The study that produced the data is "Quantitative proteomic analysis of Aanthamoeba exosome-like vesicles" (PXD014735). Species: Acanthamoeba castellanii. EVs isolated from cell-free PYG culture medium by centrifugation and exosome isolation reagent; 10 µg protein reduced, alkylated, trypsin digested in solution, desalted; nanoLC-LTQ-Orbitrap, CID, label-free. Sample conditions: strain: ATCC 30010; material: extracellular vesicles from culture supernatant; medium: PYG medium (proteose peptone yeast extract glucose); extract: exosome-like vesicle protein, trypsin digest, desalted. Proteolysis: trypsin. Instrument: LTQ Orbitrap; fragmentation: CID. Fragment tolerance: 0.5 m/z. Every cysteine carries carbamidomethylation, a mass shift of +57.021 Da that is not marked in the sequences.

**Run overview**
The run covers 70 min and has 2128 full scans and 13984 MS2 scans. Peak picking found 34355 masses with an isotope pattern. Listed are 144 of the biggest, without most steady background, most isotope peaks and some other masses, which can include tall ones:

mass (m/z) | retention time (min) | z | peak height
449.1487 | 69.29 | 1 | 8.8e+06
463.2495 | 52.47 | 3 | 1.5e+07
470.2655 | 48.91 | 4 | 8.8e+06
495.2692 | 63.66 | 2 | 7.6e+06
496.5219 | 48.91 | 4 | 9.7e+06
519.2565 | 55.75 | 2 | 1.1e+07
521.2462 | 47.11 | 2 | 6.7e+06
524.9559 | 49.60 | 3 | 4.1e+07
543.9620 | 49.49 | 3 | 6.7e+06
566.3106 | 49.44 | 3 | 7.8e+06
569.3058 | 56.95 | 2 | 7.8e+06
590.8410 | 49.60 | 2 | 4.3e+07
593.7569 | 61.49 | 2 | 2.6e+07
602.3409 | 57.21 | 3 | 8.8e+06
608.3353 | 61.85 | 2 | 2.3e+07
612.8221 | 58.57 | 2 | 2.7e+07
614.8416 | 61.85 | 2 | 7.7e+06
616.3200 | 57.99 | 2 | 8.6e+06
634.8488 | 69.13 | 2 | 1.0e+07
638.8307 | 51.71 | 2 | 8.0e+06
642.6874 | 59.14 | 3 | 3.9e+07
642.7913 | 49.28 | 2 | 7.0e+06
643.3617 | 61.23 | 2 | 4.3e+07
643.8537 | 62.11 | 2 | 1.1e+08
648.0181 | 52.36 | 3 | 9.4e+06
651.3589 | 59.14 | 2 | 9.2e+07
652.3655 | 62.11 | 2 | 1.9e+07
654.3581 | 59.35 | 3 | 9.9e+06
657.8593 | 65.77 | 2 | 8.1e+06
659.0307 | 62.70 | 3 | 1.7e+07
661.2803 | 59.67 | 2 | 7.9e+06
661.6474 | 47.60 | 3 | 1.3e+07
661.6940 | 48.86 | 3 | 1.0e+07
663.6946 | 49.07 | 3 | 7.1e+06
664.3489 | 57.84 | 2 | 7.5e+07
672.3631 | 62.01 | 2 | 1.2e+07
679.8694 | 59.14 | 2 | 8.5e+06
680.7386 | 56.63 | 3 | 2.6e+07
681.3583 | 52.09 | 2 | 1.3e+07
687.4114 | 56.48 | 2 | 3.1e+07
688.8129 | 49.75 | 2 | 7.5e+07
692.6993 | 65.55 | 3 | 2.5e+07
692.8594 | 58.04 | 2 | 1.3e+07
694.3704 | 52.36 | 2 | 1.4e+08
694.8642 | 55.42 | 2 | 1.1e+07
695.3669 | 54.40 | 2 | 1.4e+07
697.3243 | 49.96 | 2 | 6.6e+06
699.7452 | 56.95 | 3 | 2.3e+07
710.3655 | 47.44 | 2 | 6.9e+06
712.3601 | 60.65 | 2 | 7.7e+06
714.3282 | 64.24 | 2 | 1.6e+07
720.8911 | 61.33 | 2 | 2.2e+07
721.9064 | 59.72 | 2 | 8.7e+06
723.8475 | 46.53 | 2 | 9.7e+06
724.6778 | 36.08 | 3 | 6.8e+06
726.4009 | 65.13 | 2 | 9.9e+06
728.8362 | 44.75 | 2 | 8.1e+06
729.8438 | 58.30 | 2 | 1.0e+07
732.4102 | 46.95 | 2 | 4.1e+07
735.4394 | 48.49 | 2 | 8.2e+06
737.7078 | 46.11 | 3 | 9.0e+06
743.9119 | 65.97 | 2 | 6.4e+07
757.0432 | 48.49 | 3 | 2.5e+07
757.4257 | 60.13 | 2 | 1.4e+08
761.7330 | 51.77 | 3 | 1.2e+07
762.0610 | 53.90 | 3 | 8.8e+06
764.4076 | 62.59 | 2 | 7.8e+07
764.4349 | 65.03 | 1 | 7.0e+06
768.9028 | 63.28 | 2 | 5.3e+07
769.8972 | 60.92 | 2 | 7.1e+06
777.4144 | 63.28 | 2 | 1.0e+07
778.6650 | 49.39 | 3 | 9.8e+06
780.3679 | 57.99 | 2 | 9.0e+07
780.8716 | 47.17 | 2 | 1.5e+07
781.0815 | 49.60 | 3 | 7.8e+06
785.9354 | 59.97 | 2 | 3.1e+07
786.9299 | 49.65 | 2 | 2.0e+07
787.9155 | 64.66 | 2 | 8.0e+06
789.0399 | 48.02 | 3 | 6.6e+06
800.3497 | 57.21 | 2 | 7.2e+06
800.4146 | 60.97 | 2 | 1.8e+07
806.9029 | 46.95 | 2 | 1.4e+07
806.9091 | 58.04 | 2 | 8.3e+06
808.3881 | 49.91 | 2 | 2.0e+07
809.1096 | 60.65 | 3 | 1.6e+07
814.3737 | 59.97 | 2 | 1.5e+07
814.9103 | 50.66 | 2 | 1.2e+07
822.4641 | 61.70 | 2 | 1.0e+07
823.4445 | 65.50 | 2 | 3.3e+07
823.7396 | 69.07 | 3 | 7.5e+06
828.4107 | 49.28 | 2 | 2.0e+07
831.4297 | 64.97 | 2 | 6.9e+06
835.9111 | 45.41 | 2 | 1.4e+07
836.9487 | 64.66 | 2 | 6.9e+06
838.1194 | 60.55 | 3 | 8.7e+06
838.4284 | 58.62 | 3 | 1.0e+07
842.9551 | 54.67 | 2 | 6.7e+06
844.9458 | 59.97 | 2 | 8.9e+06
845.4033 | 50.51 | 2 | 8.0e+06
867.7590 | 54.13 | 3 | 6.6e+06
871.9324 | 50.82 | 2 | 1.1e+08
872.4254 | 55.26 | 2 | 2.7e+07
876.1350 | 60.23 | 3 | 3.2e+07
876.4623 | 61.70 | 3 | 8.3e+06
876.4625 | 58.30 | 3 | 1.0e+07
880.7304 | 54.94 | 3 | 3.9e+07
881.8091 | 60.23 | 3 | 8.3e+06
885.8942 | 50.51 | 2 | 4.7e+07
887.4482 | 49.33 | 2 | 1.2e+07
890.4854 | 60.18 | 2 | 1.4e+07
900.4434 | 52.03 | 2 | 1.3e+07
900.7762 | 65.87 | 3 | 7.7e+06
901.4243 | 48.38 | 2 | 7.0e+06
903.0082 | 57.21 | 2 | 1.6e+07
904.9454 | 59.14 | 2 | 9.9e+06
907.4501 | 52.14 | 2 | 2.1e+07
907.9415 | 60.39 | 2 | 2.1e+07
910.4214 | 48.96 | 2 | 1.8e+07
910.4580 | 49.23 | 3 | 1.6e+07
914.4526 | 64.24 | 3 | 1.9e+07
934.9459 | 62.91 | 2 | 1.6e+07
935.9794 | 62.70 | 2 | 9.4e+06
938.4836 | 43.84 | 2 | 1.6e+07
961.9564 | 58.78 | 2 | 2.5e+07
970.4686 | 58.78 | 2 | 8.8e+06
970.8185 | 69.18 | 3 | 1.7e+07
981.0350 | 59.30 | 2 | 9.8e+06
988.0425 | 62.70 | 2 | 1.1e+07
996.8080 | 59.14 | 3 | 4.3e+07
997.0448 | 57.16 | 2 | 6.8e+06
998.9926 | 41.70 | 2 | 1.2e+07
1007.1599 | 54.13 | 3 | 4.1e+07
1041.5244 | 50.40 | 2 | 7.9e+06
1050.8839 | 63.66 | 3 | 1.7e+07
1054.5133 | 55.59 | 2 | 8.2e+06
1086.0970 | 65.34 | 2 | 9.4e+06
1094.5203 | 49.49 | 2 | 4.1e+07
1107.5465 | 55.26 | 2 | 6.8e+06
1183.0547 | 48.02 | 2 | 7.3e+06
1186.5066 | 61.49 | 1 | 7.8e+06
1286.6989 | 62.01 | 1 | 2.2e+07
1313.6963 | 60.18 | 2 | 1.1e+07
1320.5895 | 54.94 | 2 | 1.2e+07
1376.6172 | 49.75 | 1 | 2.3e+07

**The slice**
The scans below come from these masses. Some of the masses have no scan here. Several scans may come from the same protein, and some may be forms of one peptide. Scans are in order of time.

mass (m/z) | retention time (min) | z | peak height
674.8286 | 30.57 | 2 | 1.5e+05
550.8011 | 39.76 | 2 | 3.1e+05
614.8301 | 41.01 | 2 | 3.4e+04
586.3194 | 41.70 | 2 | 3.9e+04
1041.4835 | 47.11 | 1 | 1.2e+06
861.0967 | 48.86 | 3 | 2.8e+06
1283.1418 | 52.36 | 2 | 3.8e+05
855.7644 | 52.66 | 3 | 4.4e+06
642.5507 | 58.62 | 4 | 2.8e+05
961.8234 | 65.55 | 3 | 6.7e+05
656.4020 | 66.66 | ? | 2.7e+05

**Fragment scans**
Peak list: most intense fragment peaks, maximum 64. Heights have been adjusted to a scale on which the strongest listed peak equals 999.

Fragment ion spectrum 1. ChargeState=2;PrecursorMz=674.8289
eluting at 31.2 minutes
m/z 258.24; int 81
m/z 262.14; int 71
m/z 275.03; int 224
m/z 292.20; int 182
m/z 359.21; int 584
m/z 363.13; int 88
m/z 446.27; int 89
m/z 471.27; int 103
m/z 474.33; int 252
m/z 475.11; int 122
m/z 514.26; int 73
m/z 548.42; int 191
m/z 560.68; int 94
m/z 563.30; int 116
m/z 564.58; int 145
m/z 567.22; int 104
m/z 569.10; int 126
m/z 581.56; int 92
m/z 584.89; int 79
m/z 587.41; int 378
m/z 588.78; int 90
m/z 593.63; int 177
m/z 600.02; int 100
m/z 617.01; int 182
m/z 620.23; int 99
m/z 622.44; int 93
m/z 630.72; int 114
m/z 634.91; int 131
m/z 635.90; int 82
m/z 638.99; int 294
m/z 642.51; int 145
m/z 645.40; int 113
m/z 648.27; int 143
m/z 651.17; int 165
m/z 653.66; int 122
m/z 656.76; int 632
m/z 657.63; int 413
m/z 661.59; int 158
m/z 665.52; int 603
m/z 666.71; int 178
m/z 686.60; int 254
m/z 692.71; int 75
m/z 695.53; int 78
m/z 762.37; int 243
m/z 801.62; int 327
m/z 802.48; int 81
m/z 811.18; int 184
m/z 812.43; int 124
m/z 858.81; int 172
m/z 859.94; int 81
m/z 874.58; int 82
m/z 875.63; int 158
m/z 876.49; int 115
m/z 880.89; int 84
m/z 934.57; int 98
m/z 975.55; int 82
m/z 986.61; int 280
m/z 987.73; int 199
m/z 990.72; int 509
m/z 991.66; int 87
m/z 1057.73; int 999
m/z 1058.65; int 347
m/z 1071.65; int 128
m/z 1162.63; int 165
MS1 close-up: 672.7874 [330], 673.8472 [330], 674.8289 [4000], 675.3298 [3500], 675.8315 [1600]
Best match: YQAGQDVLDPSR
Chance of being right: 99%
Annotation: y2 (262.14); b2 (292.20); y3 (359.21); b3 (363.13); y4 (474.33); b5 (548.42); y5 (587.41); y11²⁺ (593.63); b6-H2O (645.40); precursor-H2O²⁺ (665.52); y6 (686.60); b7 (762.37); y7 (801.62); y7 iso1 (802.48); b8 (875.63); y9 (986.61); y9 iso1 (987.73); b9 (990.72); b9 iso1 (991.66); y10 (1057.73); y10 iso1 (1058.65)

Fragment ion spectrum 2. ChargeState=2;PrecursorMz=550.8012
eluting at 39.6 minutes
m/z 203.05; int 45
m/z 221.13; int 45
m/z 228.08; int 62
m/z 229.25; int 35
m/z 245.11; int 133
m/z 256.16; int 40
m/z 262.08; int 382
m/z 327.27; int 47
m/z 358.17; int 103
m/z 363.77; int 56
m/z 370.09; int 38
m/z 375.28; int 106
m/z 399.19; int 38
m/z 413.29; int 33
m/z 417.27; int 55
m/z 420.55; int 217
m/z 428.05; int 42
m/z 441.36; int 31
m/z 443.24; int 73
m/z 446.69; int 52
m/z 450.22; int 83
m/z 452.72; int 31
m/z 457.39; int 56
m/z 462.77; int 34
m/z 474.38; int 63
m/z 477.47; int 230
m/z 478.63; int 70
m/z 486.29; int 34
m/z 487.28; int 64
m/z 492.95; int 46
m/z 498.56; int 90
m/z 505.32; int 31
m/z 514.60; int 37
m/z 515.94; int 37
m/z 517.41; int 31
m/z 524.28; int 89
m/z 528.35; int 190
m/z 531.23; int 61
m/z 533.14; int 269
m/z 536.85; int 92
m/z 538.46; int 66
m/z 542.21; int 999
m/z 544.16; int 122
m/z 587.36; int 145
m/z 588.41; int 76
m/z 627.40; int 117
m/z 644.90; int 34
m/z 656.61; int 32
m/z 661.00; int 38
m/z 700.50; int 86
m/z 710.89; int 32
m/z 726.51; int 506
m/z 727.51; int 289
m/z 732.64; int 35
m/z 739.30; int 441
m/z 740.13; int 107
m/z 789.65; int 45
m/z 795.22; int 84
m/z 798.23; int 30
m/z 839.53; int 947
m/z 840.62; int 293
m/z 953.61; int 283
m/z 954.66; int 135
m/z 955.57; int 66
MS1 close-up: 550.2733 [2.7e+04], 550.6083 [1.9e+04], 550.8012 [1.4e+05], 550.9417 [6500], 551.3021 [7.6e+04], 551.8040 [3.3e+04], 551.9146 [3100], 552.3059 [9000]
Best match: RLEVEVLNE
Chance of being right: 99%
Annotation: y2-NH3 (245.11); y2 (262.08); y3-NH3 (358.17); y3 (375.28); b3 (399.19); b7²⁺ (420.55); y4-NH3 (457.39); y4 (474.38); b8²⁺ (477.47); precursor-H2O²⁺ (542.21); b5 (627.40); b6 (726.51); b6 iso1 (727.51); b7 (839.53); b7 iso1 (840.62); b8 (953.61); b8 iso1 (954.66)

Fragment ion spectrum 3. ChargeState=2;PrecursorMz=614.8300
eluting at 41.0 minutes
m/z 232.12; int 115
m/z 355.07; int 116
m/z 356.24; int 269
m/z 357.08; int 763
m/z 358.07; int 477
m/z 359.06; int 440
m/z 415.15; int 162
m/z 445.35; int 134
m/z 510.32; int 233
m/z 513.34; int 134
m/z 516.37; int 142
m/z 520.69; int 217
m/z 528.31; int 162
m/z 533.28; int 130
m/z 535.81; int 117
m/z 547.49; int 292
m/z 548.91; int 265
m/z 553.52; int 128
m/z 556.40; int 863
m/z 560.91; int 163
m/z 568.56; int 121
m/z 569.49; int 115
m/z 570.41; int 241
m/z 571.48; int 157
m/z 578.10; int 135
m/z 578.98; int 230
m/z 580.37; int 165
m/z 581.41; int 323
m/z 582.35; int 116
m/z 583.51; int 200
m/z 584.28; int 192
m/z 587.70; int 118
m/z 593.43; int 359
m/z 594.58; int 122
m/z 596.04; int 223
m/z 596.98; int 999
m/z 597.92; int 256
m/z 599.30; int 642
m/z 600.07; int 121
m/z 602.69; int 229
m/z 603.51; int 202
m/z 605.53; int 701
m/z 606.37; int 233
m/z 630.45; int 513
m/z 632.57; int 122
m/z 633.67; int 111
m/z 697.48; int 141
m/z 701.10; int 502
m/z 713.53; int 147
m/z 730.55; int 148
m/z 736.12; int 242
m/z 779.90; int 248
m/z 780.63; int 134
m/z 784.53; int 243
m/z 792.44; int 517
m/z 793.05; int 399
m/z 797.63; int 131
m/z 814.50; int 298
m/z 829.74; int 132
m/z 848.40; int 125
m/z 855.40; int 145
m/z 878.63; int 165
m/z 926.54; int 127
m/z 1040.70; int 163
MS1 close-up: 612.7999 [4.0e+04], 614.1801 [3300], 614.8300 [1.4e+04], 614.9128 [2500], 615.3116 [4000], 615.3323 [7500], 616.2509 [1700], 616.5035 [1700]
Best match: ESVVLANAAANAV
Chance of being right: 99%
Annotation: y4-H2O (356.24); b4 (415.15); y5 (445.35); b5-H2O (510.32); y6 (516.37); b5 (528.31); b6-H2O (581.41); b6-H2O iso1 (582.35); b6 (599.30); precursor-H2O²⁺ (605.53); y7 (630.45); y8 (701.10); b7 (713.53); b8 (784.53); y9 (814.50); b9 (855.40); b10 (926.54); b11 (1040.70)

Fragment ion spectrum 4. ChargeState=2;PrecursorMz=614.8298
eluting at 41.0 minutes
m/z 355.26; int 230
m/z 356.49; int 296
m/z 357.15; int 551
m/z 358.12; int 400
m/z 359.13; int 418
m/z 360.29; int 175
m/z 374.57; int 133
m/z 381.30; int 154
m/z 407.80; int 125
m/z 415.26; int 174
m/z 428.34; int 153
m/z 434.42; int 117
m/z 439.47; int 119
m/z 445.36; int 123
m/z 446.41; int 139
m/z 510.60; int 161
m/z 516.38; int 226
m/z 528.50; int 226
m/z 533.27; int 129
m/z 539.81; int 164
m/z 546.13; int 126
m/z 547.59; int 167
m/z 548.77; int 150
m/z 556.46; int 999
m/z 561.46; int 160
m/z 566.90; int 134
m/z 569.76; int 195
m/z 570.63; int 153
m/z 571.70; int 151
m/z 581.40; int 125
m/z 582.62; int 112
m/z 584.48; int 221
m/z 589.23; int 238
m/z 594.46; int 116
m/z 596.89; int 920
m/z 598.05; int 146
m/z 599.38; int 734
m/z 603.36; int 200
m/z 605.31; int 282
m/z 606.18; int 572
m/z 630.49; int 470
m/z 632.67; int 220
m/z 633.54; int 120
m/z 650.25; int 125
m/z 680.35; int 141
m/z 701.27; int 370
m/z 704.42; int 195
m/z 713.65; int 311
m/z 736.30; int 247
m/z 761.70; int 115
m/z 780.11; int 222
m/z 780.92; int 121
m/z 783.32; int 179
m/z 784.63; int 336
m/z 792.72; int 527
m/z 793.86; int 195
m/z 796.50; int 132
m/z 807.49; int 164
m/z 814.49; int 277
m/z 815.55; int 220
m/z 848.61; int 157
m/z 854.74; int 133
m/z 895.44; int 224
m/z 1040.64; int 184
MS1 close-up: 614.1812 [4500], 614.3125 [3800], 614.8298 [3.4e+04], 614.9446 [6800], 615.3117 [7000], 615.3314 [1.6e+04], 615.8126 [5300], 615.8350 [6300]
The same precursor as scan 3 and at about the same time. Shared peaks include scan 3's b7, b8, b11, y5, y6, y7, y8 and y9.
Best match: ESVVLANAAANAV
Chance of being right: 99%
Annotation: b4 (415.26); y5-NH3 (428.34); y5 (445.36); y6 (516.38); b5 (528.50); b6-H2O (581.40); b6 (599.38); precursor-H2O²⁺ (606.18); y7 (630.49); y8 (701.27); b7 (713.65); b8 (784.63); y9 (814.49); b11 (1040.64)

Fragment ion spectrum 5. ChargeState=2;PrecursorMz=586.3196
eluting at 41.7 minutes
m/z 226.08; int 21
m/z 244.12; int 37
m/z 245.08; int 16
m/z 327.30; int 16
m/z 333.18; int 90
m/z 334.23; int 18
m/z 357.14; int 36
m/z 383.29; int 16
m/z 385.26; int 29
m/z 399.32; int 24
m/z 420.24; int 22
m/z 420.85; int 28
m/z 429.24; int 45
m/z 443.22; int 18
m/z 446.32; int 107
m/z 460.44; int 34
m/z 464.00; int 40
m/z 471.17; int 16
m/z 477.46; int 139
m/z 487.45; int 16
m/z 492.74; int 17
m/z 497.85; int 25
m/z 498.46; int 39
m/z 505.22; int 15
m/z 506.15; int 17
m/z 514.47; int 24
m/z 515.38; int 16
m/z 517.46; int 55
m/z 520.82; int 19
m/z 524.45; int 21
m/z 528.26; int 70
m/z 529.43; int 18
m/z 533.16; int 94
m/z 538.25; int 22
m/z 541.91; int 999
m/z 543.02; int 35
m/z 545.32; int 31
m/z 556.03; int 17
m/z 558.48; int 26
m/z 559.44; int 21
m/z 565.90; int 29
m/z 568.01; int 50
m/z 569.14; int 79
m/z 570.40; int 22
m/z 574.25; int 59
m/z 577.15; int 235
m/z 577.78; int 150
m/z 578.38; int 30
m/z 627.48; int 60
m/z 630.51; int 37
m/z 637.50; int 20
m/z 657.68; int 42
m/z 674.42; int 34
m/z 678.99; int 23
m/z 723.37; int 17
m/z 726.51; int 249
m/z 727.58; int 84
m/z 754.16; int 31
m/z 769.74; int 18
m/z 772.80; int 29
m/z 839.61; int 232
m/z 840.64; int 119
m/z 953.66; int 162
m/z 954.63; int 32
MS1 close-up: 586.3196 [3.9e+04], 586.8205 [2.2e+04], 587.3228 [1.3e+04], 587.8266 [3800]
Against scan 2, the neutral mass is about 71.04 Da heavier. Recurring here: that scan's b3, b5, b6, b7, b8 and b8²⁺. Shifted by that mass: scan 2's y2 to 333.18 (y3 here), y3 to 446.32 (y4 here), y4 to 545.32 (y5 here).
Best match: RLEVEVLNEA
Chance of being right: 99%
Annotation: y3 (333.18); b3 (399.32); y4-NH3 (429.24); y4 (446.32); b8²⁺ (477.46); b4 (498.46); b9²⁺ (541.91); y5 (545.32); b5 (627.48); y6 (674.42); b6 (726.51); b6 iso1 (727.58); b7 (839.61); b7 iso1 (840.64); b8 (953.66); b8 iso1 (954.63)

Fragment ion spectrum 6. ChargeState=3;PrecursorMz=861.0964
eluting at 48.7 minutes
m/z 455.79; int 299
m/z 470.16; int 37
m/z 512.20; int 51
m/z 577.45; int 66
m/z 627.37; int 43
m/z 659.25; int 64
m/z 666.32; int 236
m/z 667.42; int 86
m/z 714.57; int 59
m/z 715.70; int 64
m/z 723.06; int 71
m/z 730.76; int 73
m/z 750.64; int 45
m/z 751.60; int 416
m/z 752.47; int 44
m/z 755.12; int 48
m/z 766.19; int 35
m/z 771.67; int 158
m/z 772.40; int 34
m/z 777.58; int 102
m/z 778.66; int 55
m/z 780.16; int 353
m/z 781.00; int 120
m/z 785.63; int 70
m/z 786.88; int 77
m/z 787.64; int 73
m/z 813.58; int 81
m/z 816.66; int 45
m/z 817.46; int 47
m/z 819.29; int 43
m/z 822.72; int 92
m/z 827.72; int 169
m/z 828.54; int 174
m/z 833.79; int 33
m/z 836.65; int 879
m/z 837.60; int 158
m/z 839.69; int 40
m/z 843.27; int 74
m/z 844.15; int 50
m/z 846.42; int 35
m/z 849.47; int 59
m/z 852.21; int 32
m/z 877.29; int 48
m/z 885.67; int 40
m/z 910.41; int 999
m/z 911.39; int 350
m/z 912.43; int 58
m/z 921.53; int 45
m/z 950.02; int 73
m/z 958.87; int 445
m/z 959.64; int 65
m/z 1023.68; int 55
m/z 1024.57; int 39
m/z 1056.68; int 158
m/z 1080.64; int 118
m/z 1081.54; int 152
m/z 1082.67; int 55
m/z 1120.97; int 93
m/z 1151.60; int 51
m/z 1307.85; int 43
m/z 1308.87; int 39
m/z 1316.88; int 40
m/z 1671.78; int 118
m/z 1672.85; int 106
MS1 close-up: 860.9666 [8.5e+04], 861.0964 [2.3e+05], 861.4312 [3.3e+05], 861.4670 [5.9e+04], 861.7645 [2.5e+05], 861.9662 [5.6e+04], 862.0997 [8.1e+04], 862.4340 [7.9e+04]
Best match: RLEVEVLNEAYNAGLPM[Oxidation]PVQHAD
Chance of being right: 99%
Annotation: y8²⁺ (455.79); y4 (470.16); b10²⁺ (577.45); b5 (627.37); y6 (666.32); y6 iso1 (667.42); y14²⁺ (750.64); b13²⁺ (751.60); b14²⁺ (780.16); y7 (813.58); b15-H2O²⁺ (827.72); b15²⁺ (836.65); b7 (839.69); y8 (910.41); y8 iso1 (911.39); b17²⁺ (958.87); y9 (1023.68); y9 iso1 (1024.57); b19²⁺ (1056.68); y10 (1080.64); b20²⁺ (1120.97); y11 (1151.60); b11 (1316.88); b15 (1671.78); b15 iso1 (1672.85)

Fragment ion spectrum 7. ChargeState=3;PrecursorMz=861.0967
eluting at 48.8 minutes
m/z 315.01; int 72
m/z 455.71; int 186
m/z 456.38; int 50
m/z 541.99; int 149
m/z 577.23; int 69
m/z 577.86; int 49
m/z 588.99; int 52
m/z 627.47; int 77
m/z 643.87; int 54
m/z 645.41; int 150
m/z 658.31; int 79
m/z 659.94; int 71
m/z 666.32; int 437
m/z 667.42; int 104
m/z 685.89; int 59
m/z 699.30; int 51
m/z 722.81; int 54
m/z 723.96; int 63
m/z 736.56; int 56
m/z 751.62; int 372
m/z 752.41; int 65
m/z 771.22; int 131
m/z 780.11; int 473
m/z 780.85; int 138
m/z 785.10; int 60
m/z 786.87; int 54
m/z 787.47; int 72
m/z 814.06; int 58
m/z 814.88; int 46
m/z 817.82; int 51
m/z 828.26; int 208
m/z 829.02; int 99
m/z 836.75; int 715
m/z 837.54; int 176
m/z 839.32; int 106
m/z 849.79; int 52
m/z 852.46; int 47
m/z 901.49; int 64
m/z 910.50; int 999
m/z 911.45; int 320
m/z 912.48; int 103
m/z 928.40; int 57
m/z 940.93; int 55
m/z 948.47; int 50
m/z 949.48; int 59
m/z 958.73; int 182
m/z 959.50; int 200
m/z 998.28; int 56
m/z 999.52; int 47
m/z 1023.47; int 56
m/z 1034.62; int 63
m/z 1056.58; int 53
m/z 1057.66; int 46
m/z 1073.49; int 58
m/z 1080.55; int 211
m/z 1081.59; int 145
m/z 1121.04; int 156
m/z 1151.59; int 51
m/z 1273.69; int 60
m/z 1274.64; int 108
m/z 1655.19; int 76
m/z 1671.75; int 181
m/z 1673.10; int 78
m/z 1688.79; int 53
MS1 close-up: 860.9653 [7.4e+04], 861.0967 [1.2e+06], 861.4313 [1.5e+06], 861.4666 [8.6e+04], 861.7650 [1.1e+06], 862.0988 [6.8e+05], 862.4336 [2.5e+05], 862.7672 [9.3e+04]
The same precursor as scan 6 and at about the same time. Shared peaks include scan 6's b19²⁺, b20²⁺, y6, y8, y8²⁺, y9, y10 and y11.
Best match: RLEVEVLNEAYNAGLPM[Oxidation]PVQHAD
Chance of being right: 98%
Annotation: y8²⁺ (455.71); b9²⁺ (541.99); b10²⁺ (577.23); b5 (627.47); y6 (666.32); y6 iso1 (667.42); b13²⁺ (751.62); b14²⁺ (780.11); b15-NH3²⁺ (828.26); b15²⁺ (836.75); b7 (839.32); y8 (910.50); y8 iso1 (911.45); y17²⁺ (928.40); b17-H2O²⁺ (949.48); b17²⁺ (958.73); y9 (1023.47); b19²⁺ (1056.58); y10 (1080.55); y10 iso1 (1081.59); b20²⁺ (1121.04); y11 (1151.59); b15 (1671.75)

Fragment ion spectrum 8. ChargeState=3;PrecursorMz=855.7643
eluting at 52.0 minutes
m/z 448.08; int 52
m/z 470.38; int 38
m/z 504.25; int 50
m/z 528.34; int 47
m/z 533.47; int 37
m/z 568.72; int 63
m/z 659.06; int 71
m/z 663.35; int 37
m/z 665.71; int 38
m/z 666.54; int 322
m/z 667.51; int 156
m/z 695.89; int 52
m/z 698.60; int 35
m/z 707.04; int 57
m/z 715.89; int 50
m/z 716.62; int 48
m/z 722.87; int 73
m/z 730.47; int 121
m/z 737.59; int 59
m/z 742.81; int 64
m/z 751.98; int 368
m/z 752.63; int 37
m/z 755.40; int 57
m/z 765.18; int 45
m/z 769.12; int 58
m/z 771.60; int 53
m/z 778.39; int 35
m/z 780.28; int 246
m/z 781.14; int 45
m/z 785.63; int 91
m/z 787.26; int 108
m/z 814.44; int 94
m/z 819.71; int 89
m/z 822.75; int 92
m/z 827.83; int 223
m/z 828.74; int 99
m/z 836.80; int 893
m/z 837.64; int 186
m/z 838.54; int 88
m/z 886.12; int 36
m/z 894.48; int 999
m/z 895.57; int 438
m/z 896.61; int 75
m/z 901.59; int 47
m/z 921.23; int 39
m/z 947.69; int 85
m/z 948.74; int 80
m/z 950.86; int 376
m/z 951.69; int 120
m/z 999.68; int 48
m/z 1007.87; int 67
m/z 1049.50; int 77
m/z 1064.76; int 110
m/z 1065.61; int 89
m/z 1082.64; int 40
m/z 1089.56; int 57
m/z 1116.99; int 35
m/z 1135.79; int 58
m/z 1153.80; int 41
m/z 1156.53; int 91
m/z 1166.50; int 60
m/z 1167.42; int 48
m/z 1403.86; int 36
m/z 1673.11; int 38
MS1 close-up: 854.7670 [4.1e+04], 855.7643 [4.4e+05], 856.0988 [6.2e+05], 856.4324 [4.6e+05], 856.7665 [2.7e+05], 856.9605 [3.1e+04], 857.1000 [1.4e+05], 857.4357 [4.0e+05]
Against scan 6, this peptide measures about 16.00 Da lighter. Shared peaks include that scan's b14²⁺, b15²⁺, y4 and y6. Moved by the same mass, divided by the ion's charge: that scan's b17²⁺ to 950.86, y8 to 894.48, y8²⁺ to 448.08, y10 to 1064.76.
Best match: RLEVEVLNEAYNAGLPMPVQHAD
Chance of being right: 90%
Annotation: y8²⁺ (448.08); y4 (470.38); b11²⁺ (659.06); y6 (666.54); y6 iso1 (667.51); b14²⁺ (780.28); b7-NH3 (822.75); b15-H2O²⁺ (827.83); b15²⁺ (836.80); y8 (894.48); y8 iso1 (895.57); b17²⁺ (950.86); y10 (1064.76); y10 iso1 (1065.61); b9 (1082.64); b10 (1153.80)

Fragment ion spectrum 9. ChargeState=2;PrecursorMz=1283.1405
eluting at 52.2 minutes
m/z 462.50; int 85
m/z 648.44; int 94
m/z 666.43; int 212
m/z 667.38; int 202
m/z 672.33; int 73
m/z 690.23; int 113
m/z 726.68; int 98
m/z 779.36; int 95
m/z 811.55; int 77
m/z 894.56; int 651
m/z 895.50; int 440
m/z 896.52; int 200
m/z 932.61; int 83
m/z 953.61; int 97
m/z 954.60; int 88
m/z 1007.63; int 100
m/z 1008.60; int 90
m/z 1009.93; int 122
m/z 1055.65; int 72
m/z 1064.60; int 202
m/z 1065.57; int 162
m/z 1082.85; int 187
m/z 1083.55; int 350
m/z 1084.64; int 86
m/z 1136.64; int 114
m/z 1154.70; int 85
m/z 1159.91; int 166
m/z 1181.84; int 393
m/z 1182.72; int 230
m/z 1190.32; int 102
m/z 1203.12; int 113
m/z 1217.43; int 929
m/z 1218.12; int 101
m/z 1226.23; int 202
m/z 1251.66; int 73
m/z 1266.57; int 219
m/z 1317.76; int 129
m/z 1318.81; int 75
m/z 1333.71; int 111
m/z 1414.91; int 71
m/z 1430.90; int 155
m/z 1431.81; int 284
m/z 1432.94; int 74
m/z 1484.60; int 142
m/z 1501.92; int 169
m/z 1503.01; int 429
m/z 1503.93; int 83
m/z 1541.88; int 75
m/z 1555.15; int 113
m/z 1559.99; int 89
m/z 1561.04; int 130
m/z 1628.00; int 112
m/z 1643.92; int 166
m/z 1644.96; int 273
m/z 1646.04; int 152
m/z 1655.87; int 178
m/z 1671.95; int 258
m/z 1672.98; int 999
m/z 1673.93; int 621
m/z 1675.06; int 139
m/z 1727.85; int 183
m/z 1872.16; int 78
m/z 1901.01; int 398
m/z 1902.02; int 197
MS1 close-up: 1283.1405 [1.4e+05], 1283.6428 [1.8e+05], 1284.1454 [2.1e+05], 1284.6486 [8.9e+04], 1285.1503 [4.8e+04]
The same neutral mass as scan 8, in a different charge state and at about the same time. Recurring here: that scan's y6, y8 and y10.
Best match: RLEVEVLNEAYNAGLPMPVQHAD
Chance of being right: 90%
Annotation: y6-H2O (648.44); y6 (666.43); a7 (811.55); y8 (894.56); y8 iso1 (895.50); b8 (953.61); y9 (1007.63); y10 (1064.60); b10-NH3 (1136.64); b12 (1430.90); b13 (1501.92); b14-NH3 (1541.88); b15 (1671.95); a17 (1872.16)

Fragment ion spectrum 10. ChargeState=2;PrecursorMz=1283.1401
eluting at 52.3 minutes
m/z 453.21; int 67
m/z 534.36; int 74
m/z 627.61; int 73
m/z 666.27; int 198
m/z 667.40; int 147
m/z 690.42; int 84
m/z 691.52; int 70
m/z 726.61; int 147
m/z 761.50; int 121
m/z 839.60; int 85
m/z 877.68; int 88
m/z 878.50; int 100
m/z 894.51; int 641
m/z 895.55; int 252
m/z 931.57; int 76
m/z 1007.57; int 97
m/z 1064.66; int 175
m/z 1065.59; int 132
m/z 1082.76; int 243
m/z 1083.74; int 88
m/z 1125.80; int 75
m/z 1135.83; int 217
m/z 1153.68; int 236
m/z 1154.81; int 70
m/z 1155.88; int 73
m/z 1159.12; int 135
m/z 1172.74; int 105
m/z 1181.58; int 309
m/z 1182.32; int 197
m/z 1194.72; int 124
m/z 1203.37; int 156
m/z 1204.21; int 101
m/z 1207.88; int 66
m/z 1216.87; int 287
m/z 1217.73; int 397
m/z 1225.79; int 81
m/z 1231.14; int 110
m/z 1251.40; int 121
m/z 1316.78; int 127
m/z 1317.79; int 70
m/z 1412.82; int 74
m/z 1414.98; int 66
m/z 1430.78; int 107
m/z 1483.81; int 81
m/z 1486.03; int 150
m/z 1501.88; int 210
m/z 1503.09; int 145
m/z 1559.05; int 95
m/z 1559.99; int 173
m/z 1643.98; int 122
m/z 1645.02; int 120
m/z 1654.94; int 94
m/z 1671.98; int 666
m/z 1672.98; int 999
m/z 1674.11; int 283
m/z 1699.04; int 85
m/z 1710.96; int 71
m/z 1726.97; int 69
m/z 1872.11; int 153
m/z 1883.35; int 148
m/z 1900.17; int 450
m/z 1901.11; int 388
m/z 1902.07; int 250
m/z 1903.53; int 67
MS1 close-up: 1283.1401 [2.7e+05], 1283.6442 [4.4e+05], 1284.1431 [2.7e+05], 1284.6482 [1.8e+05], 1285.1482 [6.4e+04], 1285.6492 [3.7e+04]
The same precursor as scan 9 and at about the same time. Recurring here: that scan's b12, b13, b15, y6, y8 and y9.
Best match: RLEVEVLNEAYNAGLPMPVQHAD
Chance of being right: 99%
Annotation: y4-NH3 (453.21); b5 (627.61); y6 (666.27); b6 (726.61); b7 (839.60); y8 (894.51); y8 iso1 (895.55); y9 (1007.57); y10 or b9-H2O (1064.66); b9 (1082.76); b9 iso1 (1083.74); a10 (1125.80); y11 or b10-H2O (1135.83); b10 (1153.68); b10 iso1 (1154.81); b21²⁺ (1181.58); b22-H2O²⁺ (1207.88); b22²⁺ (1216.87); b11 (1316.78); b11 iso1 (1317.79); b12 (1430.78); y14 (1483.81); b13 (1501.88); b14 (1559.05); a15 (1643.98); b15-NH3 (1654.94); b15 (1671.98); y16 (1726.97); a17 (1872.11); b17 (1900.17); b17 iso1 (1901.11)

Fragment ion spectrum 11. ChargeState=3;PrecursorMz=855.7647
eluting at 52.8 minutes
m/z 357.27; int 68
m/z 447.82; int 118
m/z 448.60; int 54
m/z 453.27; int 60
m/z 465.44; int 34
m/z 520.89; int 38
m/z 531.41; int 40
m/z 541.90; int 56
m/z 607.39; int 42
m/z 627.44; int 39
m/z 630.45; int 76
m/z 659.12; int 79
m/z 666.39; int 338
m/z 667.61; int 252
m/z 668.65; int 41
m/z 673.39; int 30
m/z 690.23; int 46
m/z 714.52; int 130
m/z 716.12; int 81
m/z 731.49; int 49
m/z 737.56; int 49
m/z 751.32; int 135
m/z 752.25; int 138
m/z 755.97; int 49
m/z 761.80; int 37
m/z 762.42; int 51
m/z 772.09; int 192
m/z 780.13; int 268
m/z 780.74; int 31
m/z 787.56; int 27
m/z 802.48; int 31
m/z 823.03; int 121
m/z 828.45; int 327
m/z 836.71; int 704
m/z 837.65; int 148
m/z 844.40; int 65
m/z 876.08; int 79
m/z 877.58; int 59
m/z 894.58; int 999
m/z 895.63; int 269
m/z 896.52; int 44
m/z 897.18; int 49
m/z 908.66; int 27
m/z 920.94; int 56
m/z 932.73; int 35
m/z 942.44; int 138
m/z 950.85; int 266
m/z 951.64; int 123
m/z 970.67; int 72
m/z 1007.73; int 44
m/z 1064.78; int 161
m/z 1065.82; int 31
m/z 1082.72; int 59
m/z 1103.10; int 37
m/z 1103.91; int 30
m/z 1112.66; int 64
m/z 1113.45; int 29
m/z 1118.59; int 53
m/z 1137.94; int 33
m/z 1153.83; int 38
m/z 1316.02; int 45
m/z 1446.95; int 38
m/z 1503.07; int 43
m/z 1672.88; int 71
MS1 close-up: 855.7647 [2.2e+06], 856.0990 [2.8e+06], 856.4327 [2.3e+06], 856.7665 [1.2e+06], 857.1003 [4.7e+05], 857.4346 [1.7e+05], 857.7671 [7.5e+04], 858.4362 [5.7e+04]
The same precursor as scan 8. Recurring here: scan 8's b10, b11²⁺, b14²⁺, b15²⁺, b17²⁺, y6, y8 and y8²⁺.
Best match: RLEVEVLNEAYNAGLPMPVQHAD
Chance of being right: 99%
Annotation: y8²⁺ (447.82); y4-NH3 (453.27); b9²⁺ (541.90); b5 (627.44); b11²⁺ (659.12); y6 (666.39); b12²⁺ (716.12); b13²⁺ (751.32); b14²⁺ (780.13); b15²⁺ (836.71); y8-NH3 (877.58); y8 (894.58); y8 iso1 (895.63); b17-NH3²⁺ (942.44); b17²⁺ (950.85); y9 (1007.73); y10 or b9-H2O (1064.78); b9 (1082.72); b20²⁺ (1112.66); b10 (1153.83)

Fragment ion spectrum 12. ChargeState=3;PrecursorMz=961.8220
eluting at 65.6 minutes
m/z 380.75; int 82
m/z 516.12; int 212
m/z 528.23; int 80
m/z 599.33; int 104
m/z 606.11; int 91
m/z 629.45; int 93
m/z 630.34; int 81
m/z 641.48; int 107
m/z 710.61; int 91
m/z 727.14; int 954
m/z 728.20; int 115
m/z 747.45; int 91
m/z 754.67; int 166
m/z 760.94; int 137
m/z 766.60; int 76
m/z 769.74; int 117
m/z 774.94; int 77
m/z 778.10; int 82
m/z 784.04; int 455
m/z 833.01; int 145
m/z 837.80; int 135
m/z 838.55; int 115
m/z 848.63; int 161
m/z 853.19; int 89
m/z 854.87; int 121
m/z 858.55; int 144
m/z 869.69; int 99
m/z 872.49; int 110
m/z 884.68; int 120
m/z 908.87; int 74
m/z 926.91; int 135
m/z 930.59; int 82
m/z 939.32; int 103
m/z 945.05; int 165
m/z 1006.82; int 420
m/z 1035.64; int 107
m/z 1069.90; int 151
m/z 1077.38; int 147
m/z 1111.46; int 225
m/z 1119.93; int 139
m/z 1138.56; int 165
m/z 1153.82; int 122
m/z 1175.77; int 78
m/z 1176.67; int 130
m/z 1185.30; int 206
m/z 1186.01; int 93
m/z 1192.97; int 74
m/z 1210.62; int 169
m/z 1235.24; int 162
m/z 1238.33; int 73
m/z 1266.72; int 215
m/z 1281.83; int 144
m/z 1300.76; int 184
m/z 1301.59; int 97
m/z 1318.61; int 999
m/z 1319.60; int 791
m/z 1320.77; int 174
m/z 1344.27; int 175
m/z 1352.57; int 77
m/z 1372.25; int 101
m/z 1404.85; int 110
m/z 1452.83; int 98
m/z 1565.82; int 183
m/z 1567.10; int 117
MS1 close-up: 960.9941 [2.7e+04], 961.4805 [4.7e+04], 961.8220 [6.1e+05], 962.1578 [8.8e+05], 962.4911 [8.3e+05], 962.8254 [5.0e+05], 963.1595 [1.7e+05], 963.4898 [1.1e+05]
Best match: ESVVLANAAANAVANGLPSYVGSVLYGNY
Chance of being right: 90%
Annotation: y4 (516.12); b5 (528.23); b6 (599.33); y5 (629.45); b14²⁺ (641.48); b16²⁺ (727.14); b8-H2O (766.60); y8 (872.49); b21²⁺ (1006.82); b12 (1111.46); b25-H2O²⁺ (1175.77); b13 (1210.62); b14 (1281.83); y12 (1318.61); y12 iso1 (1319.60); b16 (1452.83); b17 (1565.82)

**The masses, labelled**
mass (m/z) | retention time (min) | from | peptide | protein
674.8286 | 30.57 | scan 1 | YQAGQDVLDPSR | Chorismate mutase subfamily protein (L8GTD0)
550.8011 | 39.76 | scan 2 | RLEVEVLNE | Chorismate mutase subfamily protein (L8GTD0)
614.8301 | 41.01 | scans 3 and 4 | ESVVLANAAANAV | Chorismate mutase subfamily protein (L8GTD0)
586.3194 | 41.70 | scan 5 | RLEVEVLNEA | Chorismate mutase subfamily protein (L8GTD0)
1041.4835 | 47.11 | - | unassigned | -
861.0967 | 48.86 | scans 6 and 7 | RLEVEVLNEAYNAGLPM[Oxidation]PVQHAD | Chorismate mutase subfamily protein (L8GTD0)
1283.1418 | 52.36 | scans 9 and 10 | RLEVEVLNEAYNAGLPMPVQHAD | Chorismate mutase subfamily protein (L8GTD0)
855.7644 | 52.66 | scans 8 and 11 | RLEVEVLNEAYNAGLPMPVQHAD | Chorismate mutase subfamily protein (L8GTD0)
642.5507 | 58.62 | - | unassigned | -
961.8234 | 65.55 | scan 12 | ESVVLANAAANAVANGLPSYVGSVLYGNY | Chorismate mutase subfamily protein (L8GTD0)
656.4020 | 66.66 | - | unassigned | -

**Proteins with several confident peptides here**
- Scans 1, 2, 3, 4, 5, 6, 7, 8, 9, 10, 11 and 12: 6 peptides of Chorismate mutase subfamily protein (ACA1_187750, L8GTD0). These scans cover residues 127-167 and 175-197 of its 197 residues.